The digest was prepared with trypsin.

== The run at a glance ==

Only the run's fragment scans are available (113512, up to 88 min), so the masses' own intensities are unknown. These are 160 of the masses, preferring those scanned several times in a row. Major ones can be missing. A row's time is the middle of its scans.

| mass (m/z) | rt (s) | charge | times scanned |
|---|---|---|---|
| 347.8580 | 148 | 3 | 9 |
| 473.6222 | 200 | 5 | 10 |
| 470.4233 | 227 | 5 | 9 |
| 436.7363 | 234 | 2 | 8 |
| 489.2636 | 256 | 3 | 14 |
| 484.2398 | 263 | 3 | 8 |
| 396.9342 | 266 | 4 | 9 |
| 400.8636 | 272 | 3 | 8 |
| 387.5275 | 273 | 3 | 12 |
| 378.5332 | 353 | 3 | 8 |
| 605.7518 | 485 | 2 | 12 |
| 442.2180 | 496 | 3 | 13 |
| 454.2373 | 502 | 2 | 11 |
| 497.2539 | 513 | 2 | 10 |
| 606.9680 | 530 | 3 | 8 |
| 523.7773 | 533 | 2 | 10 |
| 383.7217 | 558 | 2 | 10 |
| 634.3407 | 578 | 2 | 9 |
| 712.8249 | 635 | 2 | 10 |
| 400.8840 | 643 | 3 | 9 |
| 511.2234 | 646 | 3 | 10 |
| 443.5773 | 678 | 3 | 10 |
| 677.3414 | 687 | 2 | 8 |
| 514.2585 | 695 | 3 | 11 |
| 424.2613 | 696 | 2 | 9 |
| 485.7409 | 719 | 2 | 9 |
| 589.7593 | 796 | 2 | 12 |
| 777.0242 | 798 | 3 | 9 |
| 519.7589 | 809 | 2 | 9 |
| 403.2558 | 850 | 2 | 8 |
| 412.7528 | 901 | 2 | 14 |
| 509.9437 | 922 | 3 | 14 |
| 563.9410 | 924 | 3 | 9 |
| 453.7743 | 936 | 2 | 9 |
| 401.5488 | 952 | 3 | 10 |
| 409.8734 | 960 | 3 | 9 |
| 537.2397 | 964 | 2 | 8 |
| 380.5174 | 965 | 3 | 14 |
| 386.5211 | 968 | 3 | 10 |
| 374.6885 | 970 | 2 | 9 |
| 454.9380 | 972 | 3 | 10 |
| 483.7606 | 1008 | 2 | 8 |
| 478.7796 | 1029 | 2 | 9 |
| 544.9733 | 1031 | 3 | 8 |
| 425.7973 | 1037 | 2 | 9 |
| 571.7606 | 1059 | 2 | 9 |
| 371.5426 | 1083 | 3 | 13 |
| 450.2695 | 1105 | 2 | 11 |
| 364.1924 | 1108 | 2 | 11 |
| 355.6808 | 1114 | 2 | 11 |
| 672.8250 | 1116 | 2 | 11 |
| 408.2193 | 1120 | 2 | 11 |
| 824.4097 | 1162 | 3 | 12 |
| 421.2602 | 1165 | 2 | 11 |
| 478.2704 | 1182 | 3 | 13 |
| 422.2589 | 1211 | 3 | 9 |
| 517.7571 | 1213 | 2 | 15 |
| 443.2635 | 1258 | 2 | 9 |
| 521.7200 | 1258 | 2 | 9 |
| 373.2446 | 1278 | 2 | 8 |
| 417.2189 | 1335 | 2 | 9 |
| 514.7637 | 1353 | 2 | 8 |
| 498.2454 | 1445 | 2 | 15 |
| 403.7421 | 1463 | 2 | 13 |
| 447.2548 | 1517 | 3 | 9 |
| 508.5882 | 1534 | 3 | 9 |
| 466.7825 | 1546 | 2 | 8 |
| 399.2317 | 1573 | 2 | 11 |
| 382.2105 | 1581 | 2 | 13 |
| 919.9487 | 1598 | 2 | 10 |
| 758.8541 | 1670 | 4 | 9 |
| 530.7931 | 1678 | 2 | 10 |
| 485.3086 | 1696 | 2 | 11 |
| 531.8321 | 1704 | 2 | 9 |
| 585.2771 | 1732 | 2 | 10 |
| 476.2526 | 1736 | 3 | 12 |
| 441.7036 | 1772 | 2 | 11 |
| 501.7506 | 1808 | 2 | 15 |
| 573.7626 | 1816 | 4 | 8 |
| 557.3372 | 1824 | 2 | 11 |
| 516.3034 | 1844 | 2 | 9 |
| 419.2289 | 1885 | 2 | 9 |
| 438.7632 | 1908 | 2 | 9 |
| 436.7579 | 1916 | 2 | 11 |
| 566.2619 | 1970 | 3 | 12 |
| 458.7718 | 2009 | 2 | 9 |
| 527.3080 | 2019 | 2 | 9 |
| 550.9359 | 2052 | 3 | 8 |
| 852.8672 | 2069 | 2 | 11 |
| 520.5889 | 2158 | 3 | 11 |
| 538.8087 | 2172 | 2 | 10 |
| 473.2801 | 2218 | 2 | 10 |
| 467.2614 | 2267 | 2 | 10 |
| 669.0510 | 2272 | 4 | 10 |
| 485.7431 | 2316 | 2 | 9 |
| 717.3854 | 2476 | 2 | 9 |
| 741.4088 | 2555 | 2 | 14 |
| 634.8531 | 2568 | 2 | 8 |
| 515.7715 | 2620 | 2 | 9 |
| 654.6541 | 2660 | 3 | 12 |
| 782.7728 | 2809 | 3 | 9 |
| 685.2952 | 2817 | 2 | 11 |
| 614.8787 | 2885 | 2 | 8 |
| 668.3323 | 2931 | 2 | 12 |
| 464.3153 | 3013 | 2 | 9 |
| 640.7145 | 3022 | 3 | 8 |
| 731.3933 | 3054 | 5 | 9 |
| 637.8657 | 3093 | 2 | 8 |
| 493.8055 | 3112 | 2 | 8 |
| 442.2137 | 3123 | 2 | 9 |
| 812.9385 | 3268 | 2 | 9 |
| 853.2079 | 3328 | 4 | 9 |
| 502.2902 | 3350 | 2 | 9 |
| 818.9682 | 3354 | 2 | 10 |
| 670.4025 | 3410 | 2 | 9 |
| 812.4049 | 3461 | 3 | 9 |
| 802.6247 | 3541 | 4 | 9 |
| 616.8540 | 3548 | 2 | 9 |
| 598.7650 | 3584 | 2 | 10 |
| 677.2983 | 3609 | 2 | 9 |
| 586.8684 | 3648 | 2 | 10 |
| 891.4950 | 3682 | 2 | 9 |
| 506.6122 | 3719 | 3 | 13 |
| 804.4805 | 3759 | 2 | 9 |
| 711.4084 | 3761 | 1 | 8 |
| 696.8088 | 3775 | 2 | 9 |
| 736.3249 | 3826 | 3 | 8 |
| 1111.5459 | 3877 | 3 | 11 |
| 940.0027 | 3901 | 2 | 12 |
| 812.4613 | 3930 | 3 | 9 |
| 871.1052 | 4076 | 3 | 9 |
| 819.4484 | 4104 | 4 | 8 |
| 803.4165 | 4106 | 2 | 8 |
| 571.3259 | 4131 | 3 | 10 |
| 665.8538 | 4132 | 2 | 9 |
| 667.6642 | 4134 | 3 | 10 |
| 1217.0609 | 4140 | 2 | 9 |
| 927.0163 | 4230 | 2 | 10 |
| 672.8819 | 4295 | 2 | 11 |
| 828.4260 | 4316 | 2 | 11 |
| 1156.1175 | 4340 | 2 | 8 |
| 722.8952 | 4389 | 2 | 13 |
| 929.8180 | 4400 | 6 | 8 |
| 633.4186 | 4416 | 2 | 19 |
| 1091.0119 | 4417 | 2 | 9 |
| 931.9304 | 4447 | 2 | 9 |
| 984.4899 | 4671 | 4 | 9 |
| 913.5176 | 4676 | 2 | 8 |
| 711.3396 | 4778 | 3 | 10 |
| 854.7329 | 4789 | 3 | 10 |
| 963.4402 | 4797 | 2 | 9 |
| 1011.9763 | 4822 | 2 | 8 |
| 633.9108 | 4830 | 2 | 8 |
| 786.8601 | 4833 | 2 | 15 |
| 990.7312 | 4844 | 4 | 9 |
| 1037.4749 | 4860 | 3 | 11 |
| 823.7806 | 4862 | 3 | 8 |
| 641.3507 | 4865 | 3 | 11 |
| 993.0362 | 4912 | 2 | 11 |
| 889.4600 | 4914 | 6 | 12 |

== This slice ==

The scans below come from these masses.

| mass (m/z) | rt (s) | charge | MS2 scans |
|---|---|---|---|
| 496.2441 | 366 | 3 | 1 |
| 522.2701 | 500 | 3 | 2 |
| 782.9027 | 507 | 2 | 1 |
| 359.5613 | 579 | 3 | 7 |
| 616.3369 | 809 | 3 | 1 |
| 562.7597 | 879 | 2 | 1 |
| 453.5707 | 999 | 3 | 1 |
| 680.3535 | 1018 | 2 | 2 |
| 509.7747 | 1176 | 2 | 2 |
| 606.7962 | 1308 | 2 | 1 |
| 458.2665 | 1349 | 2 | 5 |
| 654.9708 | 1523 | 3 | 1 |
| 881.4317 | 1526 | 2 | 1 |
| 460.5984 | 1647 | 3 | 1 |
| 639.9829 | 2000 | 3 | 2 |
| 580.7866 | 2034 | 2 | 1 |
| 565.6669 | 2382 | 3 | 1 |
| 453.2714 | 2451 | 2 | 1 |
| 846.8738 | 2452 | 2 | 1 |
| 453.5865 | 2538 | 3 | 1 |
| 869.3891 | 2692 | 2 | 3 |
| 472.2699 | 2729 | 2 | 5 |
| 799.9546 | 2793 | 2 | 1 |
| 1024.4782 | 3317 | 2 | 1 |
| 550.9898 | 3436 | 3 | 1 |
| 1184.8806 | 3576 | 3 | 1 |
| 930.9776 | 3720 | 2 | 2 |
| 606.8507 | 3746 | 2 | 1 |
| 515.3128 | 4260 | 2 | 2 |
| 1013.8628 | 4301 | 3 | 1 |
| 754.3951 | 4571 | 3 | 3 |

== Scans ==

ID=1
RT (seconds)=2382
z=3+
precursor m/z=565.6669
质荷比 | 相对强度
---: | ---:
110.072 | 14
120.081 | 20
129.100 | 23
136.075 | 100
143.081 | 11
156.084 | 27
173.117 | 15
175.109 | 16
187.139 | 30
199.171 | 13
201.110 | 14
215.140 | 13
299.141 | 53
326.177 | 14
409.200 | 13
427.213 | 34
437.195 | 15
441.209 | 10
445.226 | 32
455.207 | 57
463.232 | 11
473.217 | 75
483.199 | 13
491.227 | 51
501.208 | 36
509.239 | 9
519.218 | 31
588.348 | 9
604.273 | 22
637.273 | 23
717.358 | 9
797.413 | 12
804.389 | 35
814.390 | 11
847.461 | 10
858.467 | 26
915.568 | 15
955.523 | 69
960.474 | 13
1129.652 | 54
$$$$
Interpreted peaks:
| m/z | ion |
|---|---|
| 858.467 | y7 |
| 955.523 | y8 |
| 915.568 | b9-H2O |
Shortlist:
1. ILQILGTPPEDTLKR selected as M+1 (0.60)
2. something unlisted (0.40)

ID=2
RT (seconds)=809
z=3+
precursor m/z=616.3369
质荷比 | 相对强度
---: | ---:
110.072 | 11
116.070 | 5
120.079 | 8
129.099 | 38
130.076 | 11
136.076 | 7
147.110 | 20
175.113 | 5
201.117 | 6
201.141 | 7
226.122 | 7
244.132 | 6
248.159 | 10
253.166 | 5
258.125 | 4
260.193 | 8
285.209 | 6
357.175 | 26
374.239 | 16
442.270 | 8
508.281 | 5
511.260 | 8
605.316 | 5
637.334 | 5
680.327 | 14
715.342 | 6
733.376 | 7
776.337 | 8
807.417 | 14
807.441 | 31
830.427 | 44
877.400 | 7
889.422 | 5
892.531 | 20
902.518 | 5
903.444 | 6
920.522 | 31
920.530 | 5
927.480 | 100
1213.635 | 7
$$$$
Interpreted peaks:
| m/z | ion |
|---|---|
| 147.110 | y1 |
| 248.159 | y2 |
| 605.316 | y5 |
| 733.376 | y6 |
| 830.427 | y7 |
| 927.480 | y8 |
| 508.281 | b4 |
| 637.334 | b5 |
| 807.441 | b7 |
| 920.522 | b8 |
| 116.070 | y2-NH3(2+) |
| 902.518 | b8-H2O |
| 892.531 | a8 |
| 357.175 | int(QEV) |
| 680.327 | int(PPQEVE) |
| 110.072 | imm. H |
Shortlist:
1. KLEHELGIPPQEVETK (0.99)

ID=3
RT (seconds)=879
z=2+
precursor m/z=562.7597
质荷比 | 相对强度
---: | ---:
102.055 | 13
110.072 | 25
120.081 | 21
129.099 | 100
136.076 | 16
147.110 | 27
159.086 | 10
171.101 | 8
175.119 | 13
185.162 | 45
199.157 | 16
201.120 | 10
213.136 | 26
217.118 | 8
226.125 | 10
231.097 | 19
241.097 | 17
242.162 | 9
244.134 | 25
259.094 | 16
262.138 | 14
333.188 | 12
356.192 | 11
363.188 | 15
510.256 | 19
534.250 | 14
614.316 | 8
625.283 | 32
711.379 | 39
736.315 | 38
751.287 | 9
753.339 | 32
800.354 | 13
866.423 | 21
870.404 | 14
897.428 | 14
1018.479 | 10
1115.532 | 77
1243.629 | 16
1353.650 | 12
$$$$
Interpreted peaks:
| m/z | ion |
|---|---|
| 262.138 | y2 |
| 363.188 | y3 |
| 510.256 | y4 |
| 625.283 | y5 |
| 753.339 | y6 |
| 866.423 | y7 |
| 259.094 | b2 |
| 736.315 | y6-NH3 |
| 102.055 | a1 |
| 231.097 | a2 |
| 120.081 | imm. F |
Shortlist:
1. EEIQDFTDK (0.99)

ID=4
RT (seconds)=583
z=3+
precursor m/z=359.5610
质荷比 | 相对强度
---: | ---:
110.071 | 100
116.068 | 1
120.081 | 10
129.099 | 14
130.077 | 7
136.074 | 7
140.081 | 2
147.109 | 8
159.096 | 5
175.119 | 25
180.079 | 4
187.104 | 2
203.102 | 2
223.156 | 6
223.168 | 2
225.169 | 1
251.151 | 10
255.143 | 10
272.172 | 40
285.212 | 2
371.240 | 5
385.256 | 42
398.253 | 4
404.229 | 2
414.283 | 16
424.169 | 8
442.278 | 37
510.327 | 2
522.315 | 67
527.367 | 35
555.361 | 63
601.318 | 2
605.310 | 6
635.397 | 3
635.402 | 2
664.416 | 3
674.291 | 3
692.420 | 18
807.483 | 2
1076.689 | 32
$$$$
Interpreted peaks:
| m/z | ion |
|---|---|
| 175.119 | y1 |
| 272.172 | y2 |
| 385.256 | y3 |
| 522.315 | y4 |
| 635.397 | y5 |
| 807.483 | y7 |
| 371.240 | b3 |
| 442.278 | b4 |
| 555.361 | b5 |
| 692.420 | b6 |
| 255.143 | y2-NH3 |
| 414.283 | a4 |
| 527.367 | a5 |
| 223.156 | int(LH-CO) |
| 251.151 | int(LH) |
| 110.071 | imm. H |
Shortlist:
1. RITALHLPR (0.99)

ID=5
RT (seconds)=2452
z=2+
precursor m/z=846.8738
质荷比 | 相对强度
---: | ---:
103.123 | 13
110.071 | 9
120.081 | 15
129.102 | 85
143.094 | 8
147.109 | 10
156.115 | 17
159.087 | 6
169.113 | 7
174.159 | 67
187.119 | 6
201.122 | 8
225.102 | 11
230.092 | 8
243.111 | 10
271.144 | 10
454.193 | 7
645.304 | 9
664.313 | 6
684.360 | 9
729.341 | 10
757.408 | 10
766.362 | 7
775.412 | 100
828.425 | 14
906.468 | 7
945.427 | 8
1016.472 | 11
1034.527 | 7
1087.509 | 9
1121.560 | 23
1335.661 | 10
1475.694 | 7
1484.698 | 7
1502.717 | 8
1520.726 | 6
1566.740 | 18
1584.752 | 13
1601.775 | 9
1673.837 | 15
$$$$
Interpreted peaks:
| m/z | ion |
|---|---|
| 243.111 | y2 |
| 645.304 | y6 |
| 945.427 | y8 |
| 1016.472 | y9 |
| 1087.509 | y10 |
| 225.102 | y2-H2O |
| 110.071 | imm. H |
| 120.081 | imm. F |
Shortlist:
1. AANDSFAANWGVM[+15.9949]VSH (0.90)

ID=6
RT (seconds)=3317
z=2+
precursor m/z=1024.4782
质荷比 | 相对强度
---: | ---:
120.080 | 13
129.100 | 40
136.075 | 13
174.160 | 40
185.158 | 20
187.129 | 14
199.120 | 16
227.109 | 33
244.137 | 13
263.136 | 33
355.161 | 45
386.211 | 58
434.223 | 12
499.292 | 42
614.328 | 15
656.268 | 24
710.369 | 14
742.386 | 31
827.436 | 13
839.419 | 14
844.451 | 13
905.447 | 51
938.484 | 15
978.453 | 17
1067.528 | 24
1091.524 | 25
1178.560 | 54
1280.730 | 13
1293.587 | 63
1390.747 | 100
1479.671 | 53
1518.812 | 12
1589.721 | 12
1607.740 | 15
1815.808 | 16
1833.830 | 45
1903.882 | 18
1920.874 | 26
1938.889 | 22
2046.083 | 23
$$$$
Interpreted peaks:
| m/z | ion |
|---|---|
| 386.211 | y3 |
| 499.292 | y4 |
| 614.328 | y5 |
| 742.386 | y6 |
| 905.447 | y7 |
| 1091.524 | y8 |
| 1178.560 | y9 |
| 1293.587 | y10 |
| 1479.671 | y11 |
| 1607.740 | y12 |
| 1833.830 | y14 |
| 1589.721 | y12-H2O |
| 1815.808 | y14-H2O |
| 355.161 | int(PEQ) |
| 656.268 | int(PEQWD) |
| 136.075 | imm. Y |
Shortlist:
1. LTPEQWDSWYQDLPNR (0.99)

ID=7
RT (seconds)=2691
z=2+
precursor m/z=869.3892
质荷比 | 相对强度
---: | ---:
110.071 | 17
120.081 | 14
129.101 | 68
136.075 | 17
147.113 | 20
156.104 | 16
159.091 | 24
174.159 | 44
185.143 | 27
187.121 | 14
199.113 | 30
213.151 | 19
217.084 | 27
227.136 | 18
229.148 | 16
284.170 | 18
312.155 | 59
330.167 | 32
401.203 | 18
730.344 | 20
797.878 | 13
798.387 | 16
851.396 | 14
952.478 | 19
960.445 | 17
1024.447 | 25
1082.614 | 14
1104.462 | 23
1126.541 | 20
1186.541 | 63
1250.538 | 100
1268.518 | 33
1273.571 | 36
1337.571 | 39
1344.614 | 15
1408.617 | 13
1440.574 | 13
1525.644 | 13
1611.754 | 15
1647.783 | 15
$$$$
Interpreted peaks:
| m/z | ion |
|---|---|
| 147.113 | y1 |
| 730.344 | y6 |
| 1024.447 | y8 |
| 1250.538 | y10 |
| 1337.571 | y11 |
| 1408.617 | y12 |
| 217.084 | b2 |
| 330.167 | b3 |
| 401.203 | b4 |
| 129.101 | y1-H2O |
| 960.445 | y8-CH4SO |
| 1186.541 | y10-CH4SO |
| 1273.571 | y11-CH4SO |
| 1344.614 | y12-CH4SO |
| 312.155 | b3-H2O |
| 120.081 | imm. F |
| 136.075 | imm. Y |
Shortlist:
1. DTLASPEFM[+15.9949]YSDFAK (0.99)

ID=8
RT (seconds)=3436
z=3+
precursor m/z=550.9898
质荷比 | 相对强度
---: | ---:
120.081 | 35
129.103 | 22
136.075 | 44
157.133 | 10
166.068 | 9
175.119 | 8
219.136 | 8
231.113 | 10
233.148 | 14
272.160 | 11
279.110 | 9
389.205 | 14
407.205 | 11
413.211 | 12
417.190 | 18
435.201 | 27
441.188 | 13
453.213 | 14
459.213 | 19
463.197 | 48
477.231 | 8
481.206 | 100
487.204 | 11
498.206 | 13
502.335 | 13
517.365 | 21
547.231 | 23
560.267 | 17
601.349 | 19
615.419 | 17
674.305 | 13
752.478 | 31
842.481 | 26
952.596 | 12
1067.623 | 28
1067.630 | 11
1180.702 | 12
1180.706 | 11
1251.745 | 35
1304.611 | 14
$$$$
Interpreted peaks:
| m/z | ion |
|---|---|
| 175.119 | y1 |
| 502.335 | y4 |
| 615.419 | y5 |
| 752.478 | y6 |
| 952.596 | y8 |
| 1067.623 | y9 |
| 1180.706 | y10 |
| 1251.745 | y11 |
Shortlist:
1. AQSIALDSIHILLTR (0.99)

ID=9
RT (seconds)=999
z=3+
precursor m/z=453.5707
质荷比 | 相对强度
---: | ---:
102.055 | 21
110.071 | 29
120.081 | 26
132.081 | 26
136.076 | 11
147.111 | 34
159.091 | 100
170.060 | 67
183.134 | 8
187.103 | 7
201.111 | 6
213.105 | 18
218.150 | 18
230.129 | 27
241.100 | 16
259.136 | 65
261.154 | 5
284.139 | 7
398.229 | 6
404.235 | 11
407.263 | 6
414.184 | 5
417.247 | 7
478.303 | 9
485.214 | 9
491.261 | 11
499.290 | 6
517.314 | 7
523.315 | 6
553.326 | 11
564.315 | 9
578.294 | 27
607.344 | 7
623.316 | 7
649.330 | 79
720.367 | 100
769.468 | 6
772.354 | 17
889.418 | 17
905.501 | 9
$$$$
Interpreted peaks:
| m/z | ion |
|---|---|
| 147.111 | y1 |
| 407.263 | y3 |
| 478.303 | y4 |
| 607.344 | y5 |
| 623.316 | b6 |
| 102.055 | imm. E |
| 110.071 | imm. H |
| 120.081 | imm. F |
Shortlist:
1. ALHTAEEEAFLK (0.90)

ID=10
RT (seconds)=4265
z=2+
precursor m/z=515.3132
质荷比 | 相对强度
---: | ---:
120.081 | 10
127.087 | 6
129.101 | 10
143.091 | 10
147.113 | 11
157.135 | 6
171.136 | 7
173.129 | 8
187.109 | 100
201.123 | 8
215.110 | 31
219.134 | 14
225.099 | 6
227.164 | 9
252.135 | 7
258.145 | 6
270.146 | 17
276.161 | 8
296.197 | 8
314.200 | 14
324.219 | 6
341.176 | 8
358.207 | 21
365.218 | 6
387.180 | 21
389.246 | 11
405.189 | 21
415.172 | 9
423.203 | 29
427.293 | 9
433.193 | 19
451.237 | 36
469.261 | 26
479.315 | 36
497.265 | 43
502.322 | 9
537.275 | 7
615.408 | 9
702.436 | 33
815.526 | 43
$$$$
Interpreted peaks:
| m/z | ion |
|---|---|
| 147.113 | y1 |
| 389.246 | y3 |
| 502.322 | y4 |
| 615.408 | y5 |
| 702.436 | y6 |
| 815.526 | y7 |
| 129.101 | y1-H2O |
| 258.145 | y2-H2O |
| 187.109 | a2 |
| 427.293 | int(LSLL) |
Shortlist:
1. DVLSLLLEK (0.95)

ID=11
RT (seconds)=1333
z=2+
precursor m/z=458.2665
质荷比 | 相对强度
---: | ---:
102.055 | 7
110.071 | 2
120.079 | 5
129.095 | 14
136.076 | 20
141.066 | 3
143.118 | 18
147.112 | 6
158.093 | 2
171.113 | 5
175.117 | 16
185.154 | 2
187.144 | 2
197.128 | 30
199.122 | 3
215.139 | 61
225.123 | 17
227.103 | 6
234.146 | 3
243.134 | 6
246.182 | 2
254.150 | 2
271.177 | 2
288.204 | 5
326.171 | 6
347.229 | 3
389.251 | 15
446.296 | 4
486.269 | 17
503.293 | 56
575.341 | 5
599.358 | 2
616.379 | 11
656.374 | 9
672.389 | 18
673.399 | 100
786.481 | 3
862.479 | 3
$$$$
Interpreted peaks:
| m/z | ion |
|---|---|
| 175.117 | y1 |
| 288.204 | y2 |
| 389.251 | y3 |
| 503.293 | y4 |
| 616.379 | y5 |
| 673.399 | y6 |
| 786.481 | y7 |
| 243.134 | b2 |
| 158.093 | y1-NH3 |
| 271.177 | y2-NH3 |
| 486.269 | y4-NH3 |
| 656.374 | y6-NH3 |
| 225.123 | b2-H2O |
| 102.055 | a1 |
| 215.139 | a2 |
| 143.118 | int(LG-CO) |
| 171.113 | int(LG) |
Shortlist:
1. ELGLNTIR (0.99)

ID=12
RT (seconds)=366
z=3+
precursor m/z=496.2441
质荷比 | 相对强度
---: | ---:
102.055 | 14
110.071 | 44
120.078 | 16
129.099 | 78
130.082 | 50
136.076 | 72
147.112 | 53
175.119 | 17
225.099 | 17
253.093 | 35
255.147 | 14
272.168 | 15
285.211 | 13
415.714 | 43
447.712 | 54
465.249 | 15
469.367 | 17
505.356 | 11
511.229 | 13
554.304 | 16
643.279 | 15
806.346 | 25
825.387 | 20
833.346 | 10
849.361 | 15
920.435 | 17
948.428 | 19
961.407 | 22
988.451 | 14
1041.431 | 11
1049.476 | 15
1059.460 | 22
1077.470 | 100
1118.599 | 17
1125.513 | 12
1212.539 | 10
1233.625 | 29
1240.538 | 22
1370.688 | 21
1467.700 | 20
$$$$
Interpreted peaks:
| m/z | ion |
|---|---|
| 147.112 | y1 |
| 1118.599 | y9 |
| 1233.625 | y10 |
| 1370.688 | y11 |
| 253.093 | b2 |
| 849.361 | b7 |
| 948.428 | b8 |
| 1077.470 | b9 |
| 1240.538 | b10 |
| 1059.460 | b9-H2O |
| 225.099 | a2 |
| 920.435 | a8 |
| 1049.476 | a9 |
| 1212.539 | a10 |
| 102.055 | imm. E |
| 110.071 | imm. H |
| 136.076 | imm. Y |
Shortlist:
1. DHDNRPNVEYVK selected as M+1 (0.99)

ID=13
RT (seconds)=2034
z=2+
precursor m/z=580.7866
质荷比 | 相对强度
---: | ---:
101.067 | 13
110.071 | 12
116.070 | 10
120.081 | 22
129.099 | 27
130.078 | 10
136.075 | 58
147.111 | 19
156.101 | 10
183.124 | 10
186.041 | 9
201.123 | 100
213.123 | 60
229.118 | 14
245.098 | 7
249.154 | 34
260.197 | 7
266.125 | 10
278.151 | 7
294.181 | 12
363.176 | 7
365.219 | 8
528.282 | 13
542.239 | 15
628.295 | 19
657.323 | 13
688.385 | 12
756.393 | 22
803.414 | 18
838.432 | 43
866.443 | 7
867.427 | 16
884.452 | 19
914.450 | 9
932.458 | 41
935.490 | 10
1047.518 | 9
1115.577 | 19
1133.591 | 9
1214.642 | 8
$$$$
Interpreted peaks:
| m/z | ion |
|---|---|
| 147.111 | y1 |
| 260.197 | y2 |
| 688.385 | y6 |
| 803.414 | y7 |
| 932.458 | y8 |
| 229.118 | b2 |
| 914.450 | y8-H2O |
| 201.123 | a2 |
Shortlist:
1. DIEDADELIK (0.99)

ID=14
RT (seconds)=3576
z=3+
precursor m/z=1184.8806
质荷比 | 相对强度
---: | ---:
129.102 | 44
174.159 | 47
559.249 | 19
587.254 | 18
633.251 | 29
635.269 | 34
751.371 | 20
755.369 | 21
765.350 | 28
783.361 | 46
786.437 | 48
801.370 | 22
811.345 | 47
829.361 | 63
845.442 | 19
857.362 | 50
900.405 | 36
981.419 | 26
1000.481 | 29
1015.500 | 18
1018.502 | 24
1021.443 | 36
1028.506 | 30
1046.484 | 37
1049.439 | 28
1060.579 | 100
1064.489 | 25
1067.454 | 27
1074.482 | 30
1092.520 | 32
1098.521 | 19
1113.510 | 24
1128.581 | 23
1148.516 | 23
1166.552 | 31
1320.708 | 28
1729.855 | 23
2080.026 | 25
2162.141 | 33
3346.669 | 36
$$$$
Interpreted peaks: -
Shortlist: no confident match

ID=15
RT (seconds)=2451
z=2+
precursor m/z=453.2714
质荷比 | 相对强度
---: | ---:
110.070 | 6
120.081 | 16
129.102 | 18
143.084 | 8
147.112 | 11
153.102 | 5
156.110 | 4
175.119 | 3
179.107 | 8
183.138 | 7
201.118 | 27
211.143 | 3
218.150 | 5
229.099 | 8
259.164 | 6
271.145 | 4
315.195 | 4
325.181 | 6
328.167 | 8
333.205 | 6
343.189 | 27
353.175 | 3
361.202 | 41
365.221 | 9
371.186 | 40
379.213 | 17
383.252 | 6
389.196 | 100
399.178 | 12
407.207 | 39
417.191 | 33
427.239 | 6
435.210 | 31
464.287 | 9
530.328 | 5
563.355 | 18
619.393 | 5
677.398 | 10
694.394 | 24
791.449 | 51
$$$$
Interpreted peaks:
| m/z | ion |
|---|---|
| 147.112 | y1 |
| 218.150 | y2 |
| 365.221 | y3 |
| 464.287 | y4 |
| 563.355 | y5 |
| 694.394 | y6 |
| 791.449 | y7 |
| 211.143 | b2 |
| 129.102 | y1-H2O |
| 328.167 | int(PMV) |
| 427.239 | int(PMVV) |
| 120.081 | imm. F |
Shortlist:
1. IPMVVFAK selected as M+1 (0.99)

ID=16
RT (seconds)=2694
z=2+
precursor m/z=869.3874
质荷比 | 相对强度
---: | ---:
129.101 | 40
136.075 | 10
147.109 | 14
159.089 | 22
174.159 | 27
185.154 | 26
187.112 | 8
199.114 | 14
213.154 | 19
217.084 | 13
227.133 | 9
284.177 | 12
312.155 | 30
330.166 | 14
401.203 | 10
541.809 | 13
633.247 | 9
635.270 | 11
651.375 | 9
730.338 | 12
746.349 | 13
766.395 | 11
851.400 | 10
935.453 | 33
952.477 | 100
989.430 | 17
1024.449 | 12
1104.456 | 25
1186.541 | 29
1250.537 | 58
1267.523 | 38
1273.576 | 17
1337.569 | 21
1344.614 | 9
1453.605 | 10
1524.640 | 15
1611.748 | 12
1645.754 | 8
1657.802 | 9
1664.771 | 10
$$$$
Same precursor as scan 7 and at about the same time. Shared peaks include that scan's b2, b3, b4, y6, y8, y10 and y11.
Interpreted peaks:
| m/z | ion |
|---|---|
| 730.338 | y6 |
| 1024.449 | y8 |
| 1250.537 | y10 |
| 1337.569 | y11 |
| 217.084 | b2 |
| 330.166 | b3 |
| 401.203 | b4 |
| 129.101 | y1-H2O |
| 1186.541 | y10-CH4SO |
| 1273.576 | y11-CH4SO |
| 1344.614 | y12-CH4SO |
| 312.155 | b3-H2O |
| 136.075 | imm. Y |
Shortlist:
1. DTLASPEFM[+15.9949]YSDFAK (0.90)

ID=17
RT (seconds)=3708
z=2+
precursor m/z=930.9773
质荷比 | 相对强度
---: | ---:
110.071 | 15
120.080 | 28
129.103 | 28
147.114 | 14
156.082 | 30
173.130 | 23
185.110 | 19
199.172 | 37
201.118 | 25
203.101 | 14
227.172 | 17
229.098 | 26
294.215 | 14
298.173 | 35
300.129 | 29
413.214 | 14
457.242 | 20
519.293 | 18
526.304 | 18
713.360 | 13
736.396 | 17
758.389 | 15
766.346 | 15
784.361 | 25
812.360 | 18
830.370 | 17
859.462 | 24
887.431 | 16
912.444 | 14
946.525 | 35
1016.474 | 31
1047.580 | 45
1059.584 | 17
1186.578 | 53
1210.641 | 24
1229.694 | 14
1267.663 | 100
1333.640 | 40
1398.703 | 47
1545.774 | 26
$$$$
Interpreted peaks:
| m/z | ion |
|---|---|
| 519.293 | y5 |
| 946.525 | y9 |
| 1047.580 | y10 |
| 1210.641 | y11 |
| 1267.663 | y12 |
| 1398.703 | y13 |
| 1545.774 | y14 |
| 203.101 | b2 |
| 298.173 | b3-H2O |
| 120.080 | imm. F |
Shortlist:
1. TTIFMGYTSNLISSGLR (0.99)

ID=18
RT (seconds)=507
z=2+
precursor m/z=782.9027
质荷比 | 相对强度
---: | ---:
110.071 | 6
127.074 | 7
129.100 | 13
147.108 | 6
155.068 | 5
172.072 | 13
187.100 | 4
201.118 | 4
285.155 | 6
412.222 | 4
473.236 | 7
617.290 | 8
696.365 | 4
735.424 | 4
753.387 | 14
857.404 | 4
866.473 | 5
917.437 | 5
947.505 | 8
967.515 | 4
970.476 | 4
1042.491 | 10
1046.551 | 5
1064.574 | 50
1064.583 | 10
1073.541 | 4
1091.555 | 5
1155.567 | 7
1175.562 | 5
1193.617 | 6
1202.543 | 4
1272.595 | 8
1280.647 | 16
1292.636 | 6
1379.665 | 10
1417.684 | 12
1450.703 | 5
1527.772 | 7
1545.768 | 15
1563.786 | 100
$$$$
Interpreted peaks:
| m/z | ion |
|---|---|
| 696.365 | y6 |
| 753.387 | y7 |
| 866.473 | y8 |
| 967.515 | y9 |
| 1064.574 | y10 |
| 1193.617 | y11 |
| 1280.647 | y12 |
| 172.072 | b2 |
| 285.155 | b3 |
| 1046.551 | y10-H2O |
| 1272.595 | b13-H2O |
Shortlist:
1. GNISEPTIGYGSNKK (0.99)

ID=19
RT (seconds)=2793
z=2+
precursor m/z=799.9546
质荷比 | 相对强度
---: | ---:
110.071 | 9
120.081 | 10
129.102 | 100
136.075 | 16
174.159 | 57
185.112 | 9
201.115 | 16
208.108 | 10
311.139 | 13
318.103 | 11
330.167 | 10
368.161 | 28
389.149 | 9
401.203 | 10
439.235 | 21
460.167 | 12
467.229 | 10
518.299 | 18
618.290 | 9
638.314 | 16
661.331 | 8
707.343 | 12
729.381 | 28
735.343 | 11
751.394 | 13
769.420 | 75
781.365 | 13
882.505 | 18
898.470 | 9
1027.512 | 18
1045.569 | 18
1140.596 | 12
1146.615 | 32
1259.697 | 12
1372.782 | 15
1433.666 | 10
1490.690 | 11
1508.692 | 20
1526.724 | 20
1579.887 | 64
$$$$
Interpreted peaks:
| m/z | ion |
|---|---|
| 769.420 | y7 |
| 882.505 | y8 |
| 1045.569 | y9 |
| 1146.615 | y10 |
| 1259.697 | y11 |
| 1372.782 | y12 |
| 208.108 | b2-H2O |
| 401.203 | int(TGEL) |
| 136.075 | imm. Y |
Shortlist:
1. QPIITYIPPTGELR selected as M+1 (0.90)

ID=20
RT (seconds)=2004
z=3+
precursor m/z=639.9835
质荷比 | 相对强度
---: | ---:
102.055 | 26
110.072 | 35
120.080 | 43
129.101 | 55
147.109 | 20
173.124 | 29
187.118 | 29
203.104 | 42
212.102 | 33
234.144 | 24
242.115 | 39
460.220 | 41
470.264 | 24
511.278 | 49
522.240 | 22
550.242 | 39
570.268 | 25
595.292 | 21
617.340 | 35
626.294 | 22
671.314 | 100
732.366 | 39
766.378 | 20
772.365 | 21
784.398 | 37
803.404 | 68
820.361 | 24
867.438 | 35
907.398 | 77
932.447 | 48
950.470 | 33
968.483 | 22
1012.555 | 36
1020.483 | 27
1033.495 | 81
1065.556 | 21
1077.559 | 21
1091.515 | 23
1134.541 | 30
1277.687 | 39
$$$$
Interpreted peaks:
| m/z | ion |
|---|---|
| 234.144 | y2 |
| 617.340 | y5 |
| 732.366 | y6 |
| 803.404 | y7 |
| 932.447 | y8 |
| 1033.495 | y9 |
| 1134.541 | y10 |
| 460.220 | b4 |
| 671.314 | b6 |
| 784.398 | b7 |
| 129.101 | y1-H2O |
| 867.438 | b8-H2O |
| 968.483 | b9-H2O |
| 203.104 | int(TT) |
| 212.102 | int(NP) |
| 570.268 | int(PFNPN) |
| 102.055 | imm. E |
| 110.072 | imm. H |
| 120.080 | imm. F |
Shortlist:
1. TPFNPNLTTEADFHVSK (0.95)

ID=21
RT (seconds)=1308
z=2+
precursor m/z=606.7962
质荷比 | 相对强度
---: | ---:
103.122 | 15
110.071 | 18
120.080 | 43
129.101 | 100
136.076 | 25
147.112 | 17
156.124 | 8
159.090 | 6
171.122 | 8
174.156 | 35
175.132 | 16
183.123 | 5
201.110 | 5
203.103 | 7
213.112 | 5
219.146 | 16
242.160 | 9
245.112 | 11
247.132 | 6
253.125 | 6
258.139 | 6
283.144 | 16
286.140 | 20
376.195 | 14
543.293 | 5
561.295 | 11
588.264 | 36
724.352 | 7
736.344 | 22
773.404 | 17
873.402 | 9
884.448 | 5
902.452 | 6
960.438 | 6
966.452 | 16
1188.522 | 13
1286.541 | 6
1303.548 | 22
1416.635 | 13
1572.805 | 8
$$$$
Interpreted peaks:
| m/z | ion |
|---|---|
| 147.112 | y1 |
| 724.352 | y6 |
| 966.452 | y8 |
| 129.101 | y1-H2O |
| 245.112 | y2-NH3 |
| 219.146 | a2 |
| 120.080 | imm. F |
Shortlist:
1. VFNQDFTVDK (0.90)

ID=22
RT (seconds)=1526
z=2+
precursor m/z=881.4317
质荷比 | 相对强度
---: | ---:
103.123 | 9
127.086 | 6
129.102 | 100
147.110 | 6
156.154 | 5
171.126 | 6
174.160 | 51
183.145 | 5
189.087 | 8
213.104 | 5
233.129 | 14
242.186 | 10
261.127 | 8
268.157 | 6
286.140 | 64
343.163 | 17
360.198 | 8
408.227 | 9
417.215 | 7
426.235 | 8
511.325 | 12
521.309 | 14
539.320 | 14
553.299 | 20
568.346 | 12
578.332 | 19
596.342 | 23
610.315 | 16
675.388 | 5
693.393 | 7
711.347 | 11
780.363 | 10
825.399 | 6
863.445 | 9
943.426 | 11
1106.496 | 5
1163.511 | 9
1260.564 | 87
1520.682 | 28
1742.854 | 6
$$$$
Interpreted peaks:
| m/z | ion |
|---|---|
| 360.198 | y4 |
| 780.363 | y8 |
| 943.426 | y9 |
| 1106.496 | y10 |
| 1163.511 | y11 |
| 1260.564 | y12 |
| 1520.682 | y14 |
| 242.186 | b2 |
Shortlist:
1. LKPYPGYYFTGDGAGR (0.90)

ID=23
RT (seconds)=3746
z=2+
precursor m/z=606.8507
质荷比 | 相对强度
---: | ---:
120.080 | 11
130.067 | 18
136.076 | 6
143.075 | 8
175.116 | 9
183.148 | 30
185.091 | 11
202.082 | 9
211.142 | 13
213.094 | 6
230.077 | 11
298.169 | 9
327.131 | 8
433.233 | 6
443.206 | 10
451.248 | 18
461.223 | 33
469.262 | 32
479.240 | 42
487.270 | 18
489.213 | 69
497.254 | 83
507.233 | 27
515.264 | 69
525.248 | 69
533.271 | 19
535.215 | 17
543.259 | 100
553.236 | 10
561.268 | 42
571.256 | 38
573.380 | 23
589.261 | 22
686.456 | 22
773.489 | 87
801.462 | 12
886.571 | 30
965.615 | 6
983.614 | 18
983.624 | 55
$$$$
Interpreted peaks:
| m/z | ion |
|---|---|
| 686.456 | y6 |
| 773.489 | y7 |
| 886.571 | y8 |
| 983.624 | y9 |
| 230.077 | b2 |
| 327.131 | b3 |
| 965.615 | y9-H2O |
| 202.082 | a2 |
Shortlist:
1. NDPLSLLTLAR (0.99)

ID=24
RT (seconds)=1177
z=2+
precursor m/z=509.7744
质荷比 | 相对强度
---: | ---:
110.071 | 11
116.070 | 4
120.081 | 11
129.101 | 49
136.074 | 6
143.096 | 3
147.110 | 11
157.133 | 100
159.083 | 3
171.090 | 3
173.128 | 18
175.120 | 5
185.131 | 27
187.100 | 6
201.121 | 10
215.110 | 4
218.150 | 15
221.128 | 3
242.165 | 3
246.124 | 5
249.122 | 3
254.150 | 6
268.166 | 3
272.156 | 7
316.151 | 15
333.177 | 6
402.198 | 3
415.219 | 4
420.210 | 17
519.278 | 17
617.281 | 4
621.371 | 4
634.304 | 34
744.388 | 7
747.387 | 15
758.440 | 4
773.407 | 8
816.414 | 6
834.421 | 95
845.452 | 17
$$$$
Interpreted peaks:
| m/z | ion |
|---|---|
| 147.110 | y1 |
| 218.150 | y2 |
| 333.177 | y3 |
| 420.210 | y4 |
| 519.278 | y5 |
| 634.304 | y6 |
| 747.387 | y7 |
| 834.421 | y8 |
| 185.131 | b2 |
| 129.101 | y1-H2O |
| 201.121 | y2-NH3 |
| 316.151 | y3-NH3 |
| 402.198 | y4-H2O |
| 617.281 | y6-NH3 |
| 816.414 | y8-H2O |
| 254.150 | b3-H2O |
| 157.133 | a2 |
| 415.219 | int(SLDV) |
Shortlist:
1. AISLDVSDAK (0.99)

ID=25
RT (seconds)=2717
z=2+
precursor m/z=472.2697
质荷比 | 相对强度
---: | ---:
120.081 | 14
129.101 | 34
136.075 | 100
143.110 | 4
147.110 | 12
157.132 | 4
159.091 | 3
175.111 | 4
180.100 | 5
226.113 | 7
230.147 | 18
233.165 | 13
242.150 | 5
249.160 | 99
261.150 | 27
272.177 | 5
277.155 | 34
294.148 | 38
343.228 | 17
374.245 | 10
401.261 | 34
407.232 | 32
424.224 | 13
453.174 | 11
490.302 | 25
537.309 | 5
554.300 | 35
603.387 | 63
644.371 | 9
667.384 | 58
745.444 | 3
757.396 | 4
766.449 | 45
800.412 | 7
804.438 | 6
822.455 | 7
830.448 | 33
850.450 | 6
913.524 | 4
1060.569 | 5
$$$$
Interpreted peaks:
| m/z | ion |
|---|---|
| 294.148 | y2 |
| 407.232 | y3 |
| 554.300 | y4 |
| 667.384 | y5 |
| 830.448 | y6 |
| 277.155 | b2 |
| 537.309 | b4 |
| 129.101 | y1-H2O |
| 230.147 | y2-CH4SO |
| 490.302 | y4-CH4SO |
| 603.387 | y5-CH4SO |
| 766.449 | y6-CH4SO |
| 249.160 | a2 |
| 374.245 | int(LFL) |
| 424.224 | int(YLF) |
| 120.081 | imm. F |
| 136.075 | imm. Y |
Shortlist:
1. IYLFLM[+15.9949]K (0.99)

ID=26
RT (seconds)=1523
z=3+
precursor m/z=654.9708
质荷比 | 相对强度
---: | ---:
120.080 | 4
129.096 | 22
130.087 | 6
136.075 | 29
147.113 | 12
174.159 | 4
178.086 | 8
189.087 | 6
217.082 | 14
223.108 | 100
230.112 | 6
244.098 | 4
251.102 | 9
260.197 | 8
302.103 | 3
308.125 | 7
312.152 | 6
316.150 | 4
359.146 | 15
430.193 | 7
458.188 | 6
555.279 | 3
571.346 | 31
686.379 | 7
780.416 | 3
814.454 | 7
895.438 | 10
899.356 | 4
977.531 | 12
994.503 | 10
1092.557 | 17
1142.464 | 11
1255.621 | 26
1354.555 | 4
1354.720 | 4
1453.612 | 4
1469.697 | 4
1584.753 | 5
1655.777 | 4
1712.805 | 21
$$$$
Interpreted peaks:
| m/z | ion |
|---|---|
| 147.113 | y1 |
| 260.197 | y2 |
| 571.346 | y5 |
| 686.379 | y6 |
| 977.531 | y8 |
| 1092.557 | y9 |
| 1255.621 | y10 |
| 1584.753 | y13 |
| 1655.777 | y14 |
| 1712.805 | y15 |
| 251.102 | b2 |
| 308.125 | b3 |
| 130.087 | y1-NH3 |
| 223.108 | a2 |
| 136.075 | imm. Y |
Shortlist:
1. SYGADDVYDYKDPDVIK (0.99)
Probable second peptide in the scan: SEVVDYEVIEK/2 at m/z 655.33, with b2 217.082, b3 316.150, y6 780.416, y7 895.438, y8 994.503

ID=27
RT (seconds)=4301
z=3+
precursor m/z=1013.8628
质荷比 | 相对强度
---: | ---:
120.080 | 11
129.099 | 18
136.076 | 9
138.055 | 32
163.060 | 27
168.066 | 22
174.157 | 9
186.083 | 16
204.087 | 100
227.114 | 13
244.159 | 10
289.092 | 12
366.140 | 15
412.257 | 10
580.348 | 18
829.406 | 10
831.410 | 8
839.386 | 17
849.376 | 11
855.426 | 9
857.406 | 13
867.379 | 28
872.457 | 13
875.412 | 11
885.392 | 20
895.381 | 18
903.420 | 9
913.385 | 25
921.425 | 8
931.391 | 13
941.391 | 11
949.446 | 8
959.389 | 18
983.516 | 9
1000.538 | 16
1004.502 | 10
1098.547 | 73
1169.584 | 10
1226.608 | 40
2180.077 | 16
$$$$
Interpreted peaks:
| m/z | ion |
|---|---|
| 412.257 | y4 |
| 580.348 | y6 |
| 872.457 | y8 |
| 1098.547 | y10 |
| 1169.584 | y11 |
| 1226.608 | y12 |
| 1000.538 | b9 |
| 855.426 | y8-NH3 |
| 983.516 | b9-NH3 |
| 120.080 | imm. F |
| 136.076 | imm. Y |
Shortlist:
1. LGDVLFLNQPELSVSSLGAPEYEPAPAPK selected as M+1 (0.90)

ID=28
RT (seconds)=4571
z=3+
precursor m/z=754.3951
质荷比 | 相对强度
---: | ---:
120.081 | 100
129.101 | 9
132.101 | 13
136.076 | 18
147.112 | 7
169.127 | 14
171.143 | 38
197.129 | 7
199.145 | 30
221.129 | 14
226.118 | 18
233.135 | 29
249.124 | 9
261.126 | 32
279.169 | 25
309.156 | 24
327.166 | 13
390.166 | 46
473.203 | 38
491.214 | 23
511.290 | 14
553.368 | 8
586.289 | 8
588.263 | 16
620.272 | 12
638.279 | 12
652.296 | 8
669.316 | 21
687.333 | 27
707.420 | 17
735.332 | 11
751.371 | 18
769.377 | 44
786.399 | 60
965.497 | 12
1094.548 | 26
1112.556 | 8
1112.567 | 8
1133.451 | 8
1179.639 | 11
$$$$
Interpreted peaks:
| m/z | ion |
|---|---|
| 132.101 | y1 |
| 279.169 | y2 |
| 769.377 | y6 |
| 965.497 | y8 |
| 199.145 | b2 |
| 687.333 | b7 |
| 786.399 | b8 |
| 1112.556 | b11 |
| 751.371 | y6-H2O |
| 669.316 | b7-H2O |
| 1094.548 | b11-H2O |
| 197.129 | int(VP) |
| 221.129 | int(TF-CO) |
| 226.118 | int(PQ) |
| 249.124 | int(TF) |
| 309.156 | int(PQT-H2O) |
| 327.166 | int(PQT) |
| 390.166 | int(PYE) |
| 491.214 | int(PYET) |
| 511.290 | int(PQTLA) |
| 586.289 | int(PVPYE) |
| 638.279 | int(PYETF) |
| 120.081 | imm. F |
| 136.076 | imm. Y |
Shortlist:
1. VVSTEGNVPQTLAPVPYETFI (0.90)

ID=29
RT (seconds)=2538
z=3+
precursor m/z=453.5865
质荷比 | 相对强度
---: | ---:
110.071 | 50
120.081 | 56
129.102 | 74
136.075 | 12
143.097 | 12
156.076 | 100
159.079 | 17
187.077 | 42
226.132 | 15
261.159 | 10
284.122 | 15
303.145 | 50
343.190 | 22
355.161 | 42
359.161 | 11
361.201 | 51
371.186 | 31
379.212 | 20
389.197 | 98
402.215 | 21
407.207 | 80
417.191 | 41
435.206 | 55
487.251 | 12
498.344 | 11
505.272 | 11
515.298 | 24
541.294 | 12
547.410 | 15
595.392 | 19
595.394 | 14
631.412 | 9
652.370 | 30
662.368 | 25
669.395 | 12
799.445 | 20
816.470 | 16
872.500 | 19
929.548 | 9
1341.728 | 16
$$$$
Interpreted peaks:
| m/z | ion |
|---|---|
| 156.076 | y1 |
| 303.145 | y2 |
| 402.215 | y3 |
| 515.298 | y4 |
| 662.368 | y5 |
| 872.500 | y7 |
| 359.161 | b3 |
| 487.251 | b4 |
| 110.071 | imm. H |
| 120.081 | imm. F |
Shortlist:
1. KDDKPLFLVFH (0.99)

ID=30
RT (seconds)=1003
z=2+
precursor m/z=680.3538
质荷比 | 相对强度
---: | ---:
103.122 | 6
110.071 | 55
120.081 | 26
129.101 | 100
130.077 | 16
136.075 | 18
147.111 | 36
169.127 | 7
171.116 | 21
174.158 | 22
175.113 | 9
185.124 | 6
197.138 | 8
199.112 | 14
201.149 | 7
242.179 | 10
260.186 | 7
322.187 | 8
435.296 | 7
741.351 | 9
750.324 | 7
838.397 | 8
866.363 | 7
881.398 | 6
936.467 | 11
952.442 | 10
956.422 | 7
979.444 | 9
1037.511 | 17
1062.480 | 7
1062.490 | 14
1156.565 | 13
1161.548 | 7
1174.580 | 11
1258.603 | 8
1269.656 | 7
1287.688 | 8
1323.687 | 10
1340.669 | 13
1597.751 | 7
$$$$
Interpreted peaks:
| m/z | ion |
|---|---|
| 147.111 | y1 |
| 936.467 | y8 |
| 1037.511 | y9 |
| 1174.580 | y10 |
| 322.187 | b3 |
| 881.398 | b8 |
| 952.442 | b9 |
| 129.101 | y1-H2O |
| 1156.565 | y10-H2O |
| 1269.656 | y11-H2O |
| 110.071 | imm. H |
| 120.081 | imm. F |
Shortlist:
1. ALHTAEEEAFLK selected as M+1 (0.99)

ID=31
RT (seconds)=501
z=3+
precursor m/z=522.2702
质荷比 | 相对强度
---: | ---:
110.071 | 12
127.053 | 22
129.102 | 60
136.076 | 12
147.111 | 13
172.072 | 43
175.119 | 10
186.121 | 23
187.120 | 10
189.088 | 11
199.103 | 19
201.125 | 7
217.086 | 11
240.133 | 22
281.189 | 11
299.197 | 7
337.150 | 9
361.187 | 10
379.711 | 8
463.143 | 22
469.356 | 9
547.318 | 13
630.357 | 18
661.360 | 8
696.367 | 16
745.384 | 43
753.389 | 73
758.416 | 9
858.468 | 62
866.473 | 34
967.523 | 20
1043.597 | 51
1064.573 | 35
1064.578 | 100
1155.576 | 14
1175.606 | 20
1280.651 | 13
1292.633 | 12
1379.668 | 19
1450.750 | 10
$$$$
The same neutral mass as scan 18, at another charge and at about the same time. The peaks in common include scan 18's b2, y6, y7, y8, y9, y10 and y12.
Interpreted peaks:
| m/z | ion |
|---|---|
| 147.111 | y1 |
| 696.367 | y6 |
| 753.389 | y7 |
| 866.473 | y8 |
| 967.523 | y9 |
| 1064.573 | y10 |
| 1280.651 | y12 |
| 172.072 | b2 |
| 129.102 | y1-H2O |
| 1175.606 | y11-H2O |
| 745.384 | y14-H2O(2+) |
| 136.076 | imm. Y |
Shortlist:
1. GNISEPTIGYGSNKK (0.99)

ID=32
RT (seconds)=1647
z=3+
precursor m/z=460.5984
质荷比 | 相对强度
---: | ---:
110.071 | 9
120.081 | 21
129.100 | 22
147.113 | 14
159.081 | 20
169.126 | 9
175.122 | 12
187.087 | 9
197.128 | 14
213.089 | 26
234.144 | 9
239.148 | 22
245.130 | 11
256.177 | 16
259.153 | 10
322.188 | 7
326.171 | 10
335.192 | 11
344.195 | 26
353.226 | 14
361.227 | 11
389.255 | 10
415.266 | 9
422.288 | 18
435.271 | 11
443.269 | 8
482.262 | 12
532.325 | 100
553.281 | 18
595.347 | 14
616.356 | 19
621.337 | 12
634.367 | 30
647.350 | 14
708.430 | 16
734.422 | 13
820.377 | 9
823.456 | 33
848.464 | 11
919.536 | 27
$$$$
Interpreted peaks:
| m/z | ion |
|---|---|
| 322.188 | y2 |
| 435.271 | y3 |
| 532.325 | y4 |
| 647.350 | y5 |
| 256.177 | b2 |
| 353.226 | b3 |
| 634.367 | b6 |
| 848.464 | b8 |
| 239.148 | b2-NH3 |
| 120.081 | b2-NH3(2+) |
| 616.356 | b6-H2O |
| 213.089 | int(DP) |
| 326.171 | int(DPL) |
Shortlist:
1. VRPPPSVDPLFR (0.99)

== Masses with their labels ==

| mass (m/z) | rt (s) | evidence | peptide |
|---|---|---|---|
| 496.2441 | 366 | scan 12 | DHDNRPNVEYVK selected as M+1 |
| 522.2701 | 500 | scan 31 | GNISEPTIGYGSNKK |
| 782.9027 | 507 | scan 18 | GNISEPTIGYGSNKK |
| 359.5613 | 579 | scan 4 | RITALHLPR |
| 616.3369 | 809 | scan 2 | KLEHELGIPPQEVETK |
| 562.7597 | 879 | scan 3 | EEIQDFTDK |
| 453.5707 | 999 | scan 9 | ALHTAEEEAFLK |
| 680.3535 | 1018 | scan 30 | ALHTAEEEAFLK selected as M+1 |
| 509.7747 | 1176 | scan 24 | AISLDVSDAK |
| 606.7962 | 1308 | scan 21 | VFNQDFTVDK |
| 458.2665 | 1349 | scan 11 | ELGLNTIR |
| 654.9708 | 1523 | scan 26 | SYGADDVYDYKDPDVIK |
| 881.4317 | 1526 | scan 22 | LKPYPGYYFTGDGAGR |
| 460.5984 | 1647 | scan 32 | VRPPPSVDPLFR |
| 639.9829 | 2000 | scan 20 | TPFNPNLTTEADFHVSK |
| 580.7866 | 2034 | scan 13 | DIEDADELIK |
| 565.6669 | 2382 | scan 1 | ILQILGTPPEDTLKR selected as M+1 (uncertain) |
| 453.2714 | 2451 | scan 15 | IPMVVFAK selected as M+1 |
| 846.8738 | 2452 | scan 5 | AANDSFAANWGVM[+15.9949]VSH |
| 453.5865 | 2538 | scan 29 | KDDKPLFLVFH |
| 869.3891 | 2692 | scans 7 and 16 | DTLASPEFM[+15.9949]YSDFAK |
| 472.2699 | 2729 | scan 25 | IYLFLM[+15.9949]K |
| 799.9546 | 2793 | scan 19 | QPIITYIPPTGELR selected as M+1 |
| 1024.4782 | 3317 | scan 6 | LTPEQWDSWYQDLPNR |
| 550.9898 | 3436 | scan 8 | AQSIALDSIHILLTR |
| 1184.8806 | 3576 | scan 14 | unknown |
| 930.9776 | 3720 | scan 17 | TTIFMGYTSNLISSGLR |
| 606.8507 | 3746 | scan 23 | NDPLSLLTLAR |
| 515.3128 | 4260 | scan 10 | DVLSLLLEK |
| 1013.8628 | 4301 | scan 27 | LGDVLFLNQPELSVSSLGAPEYEPAPAPK selected as M+1 |
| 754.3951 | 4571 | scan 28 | VVSTEGNVPQTLAPVPYETFI |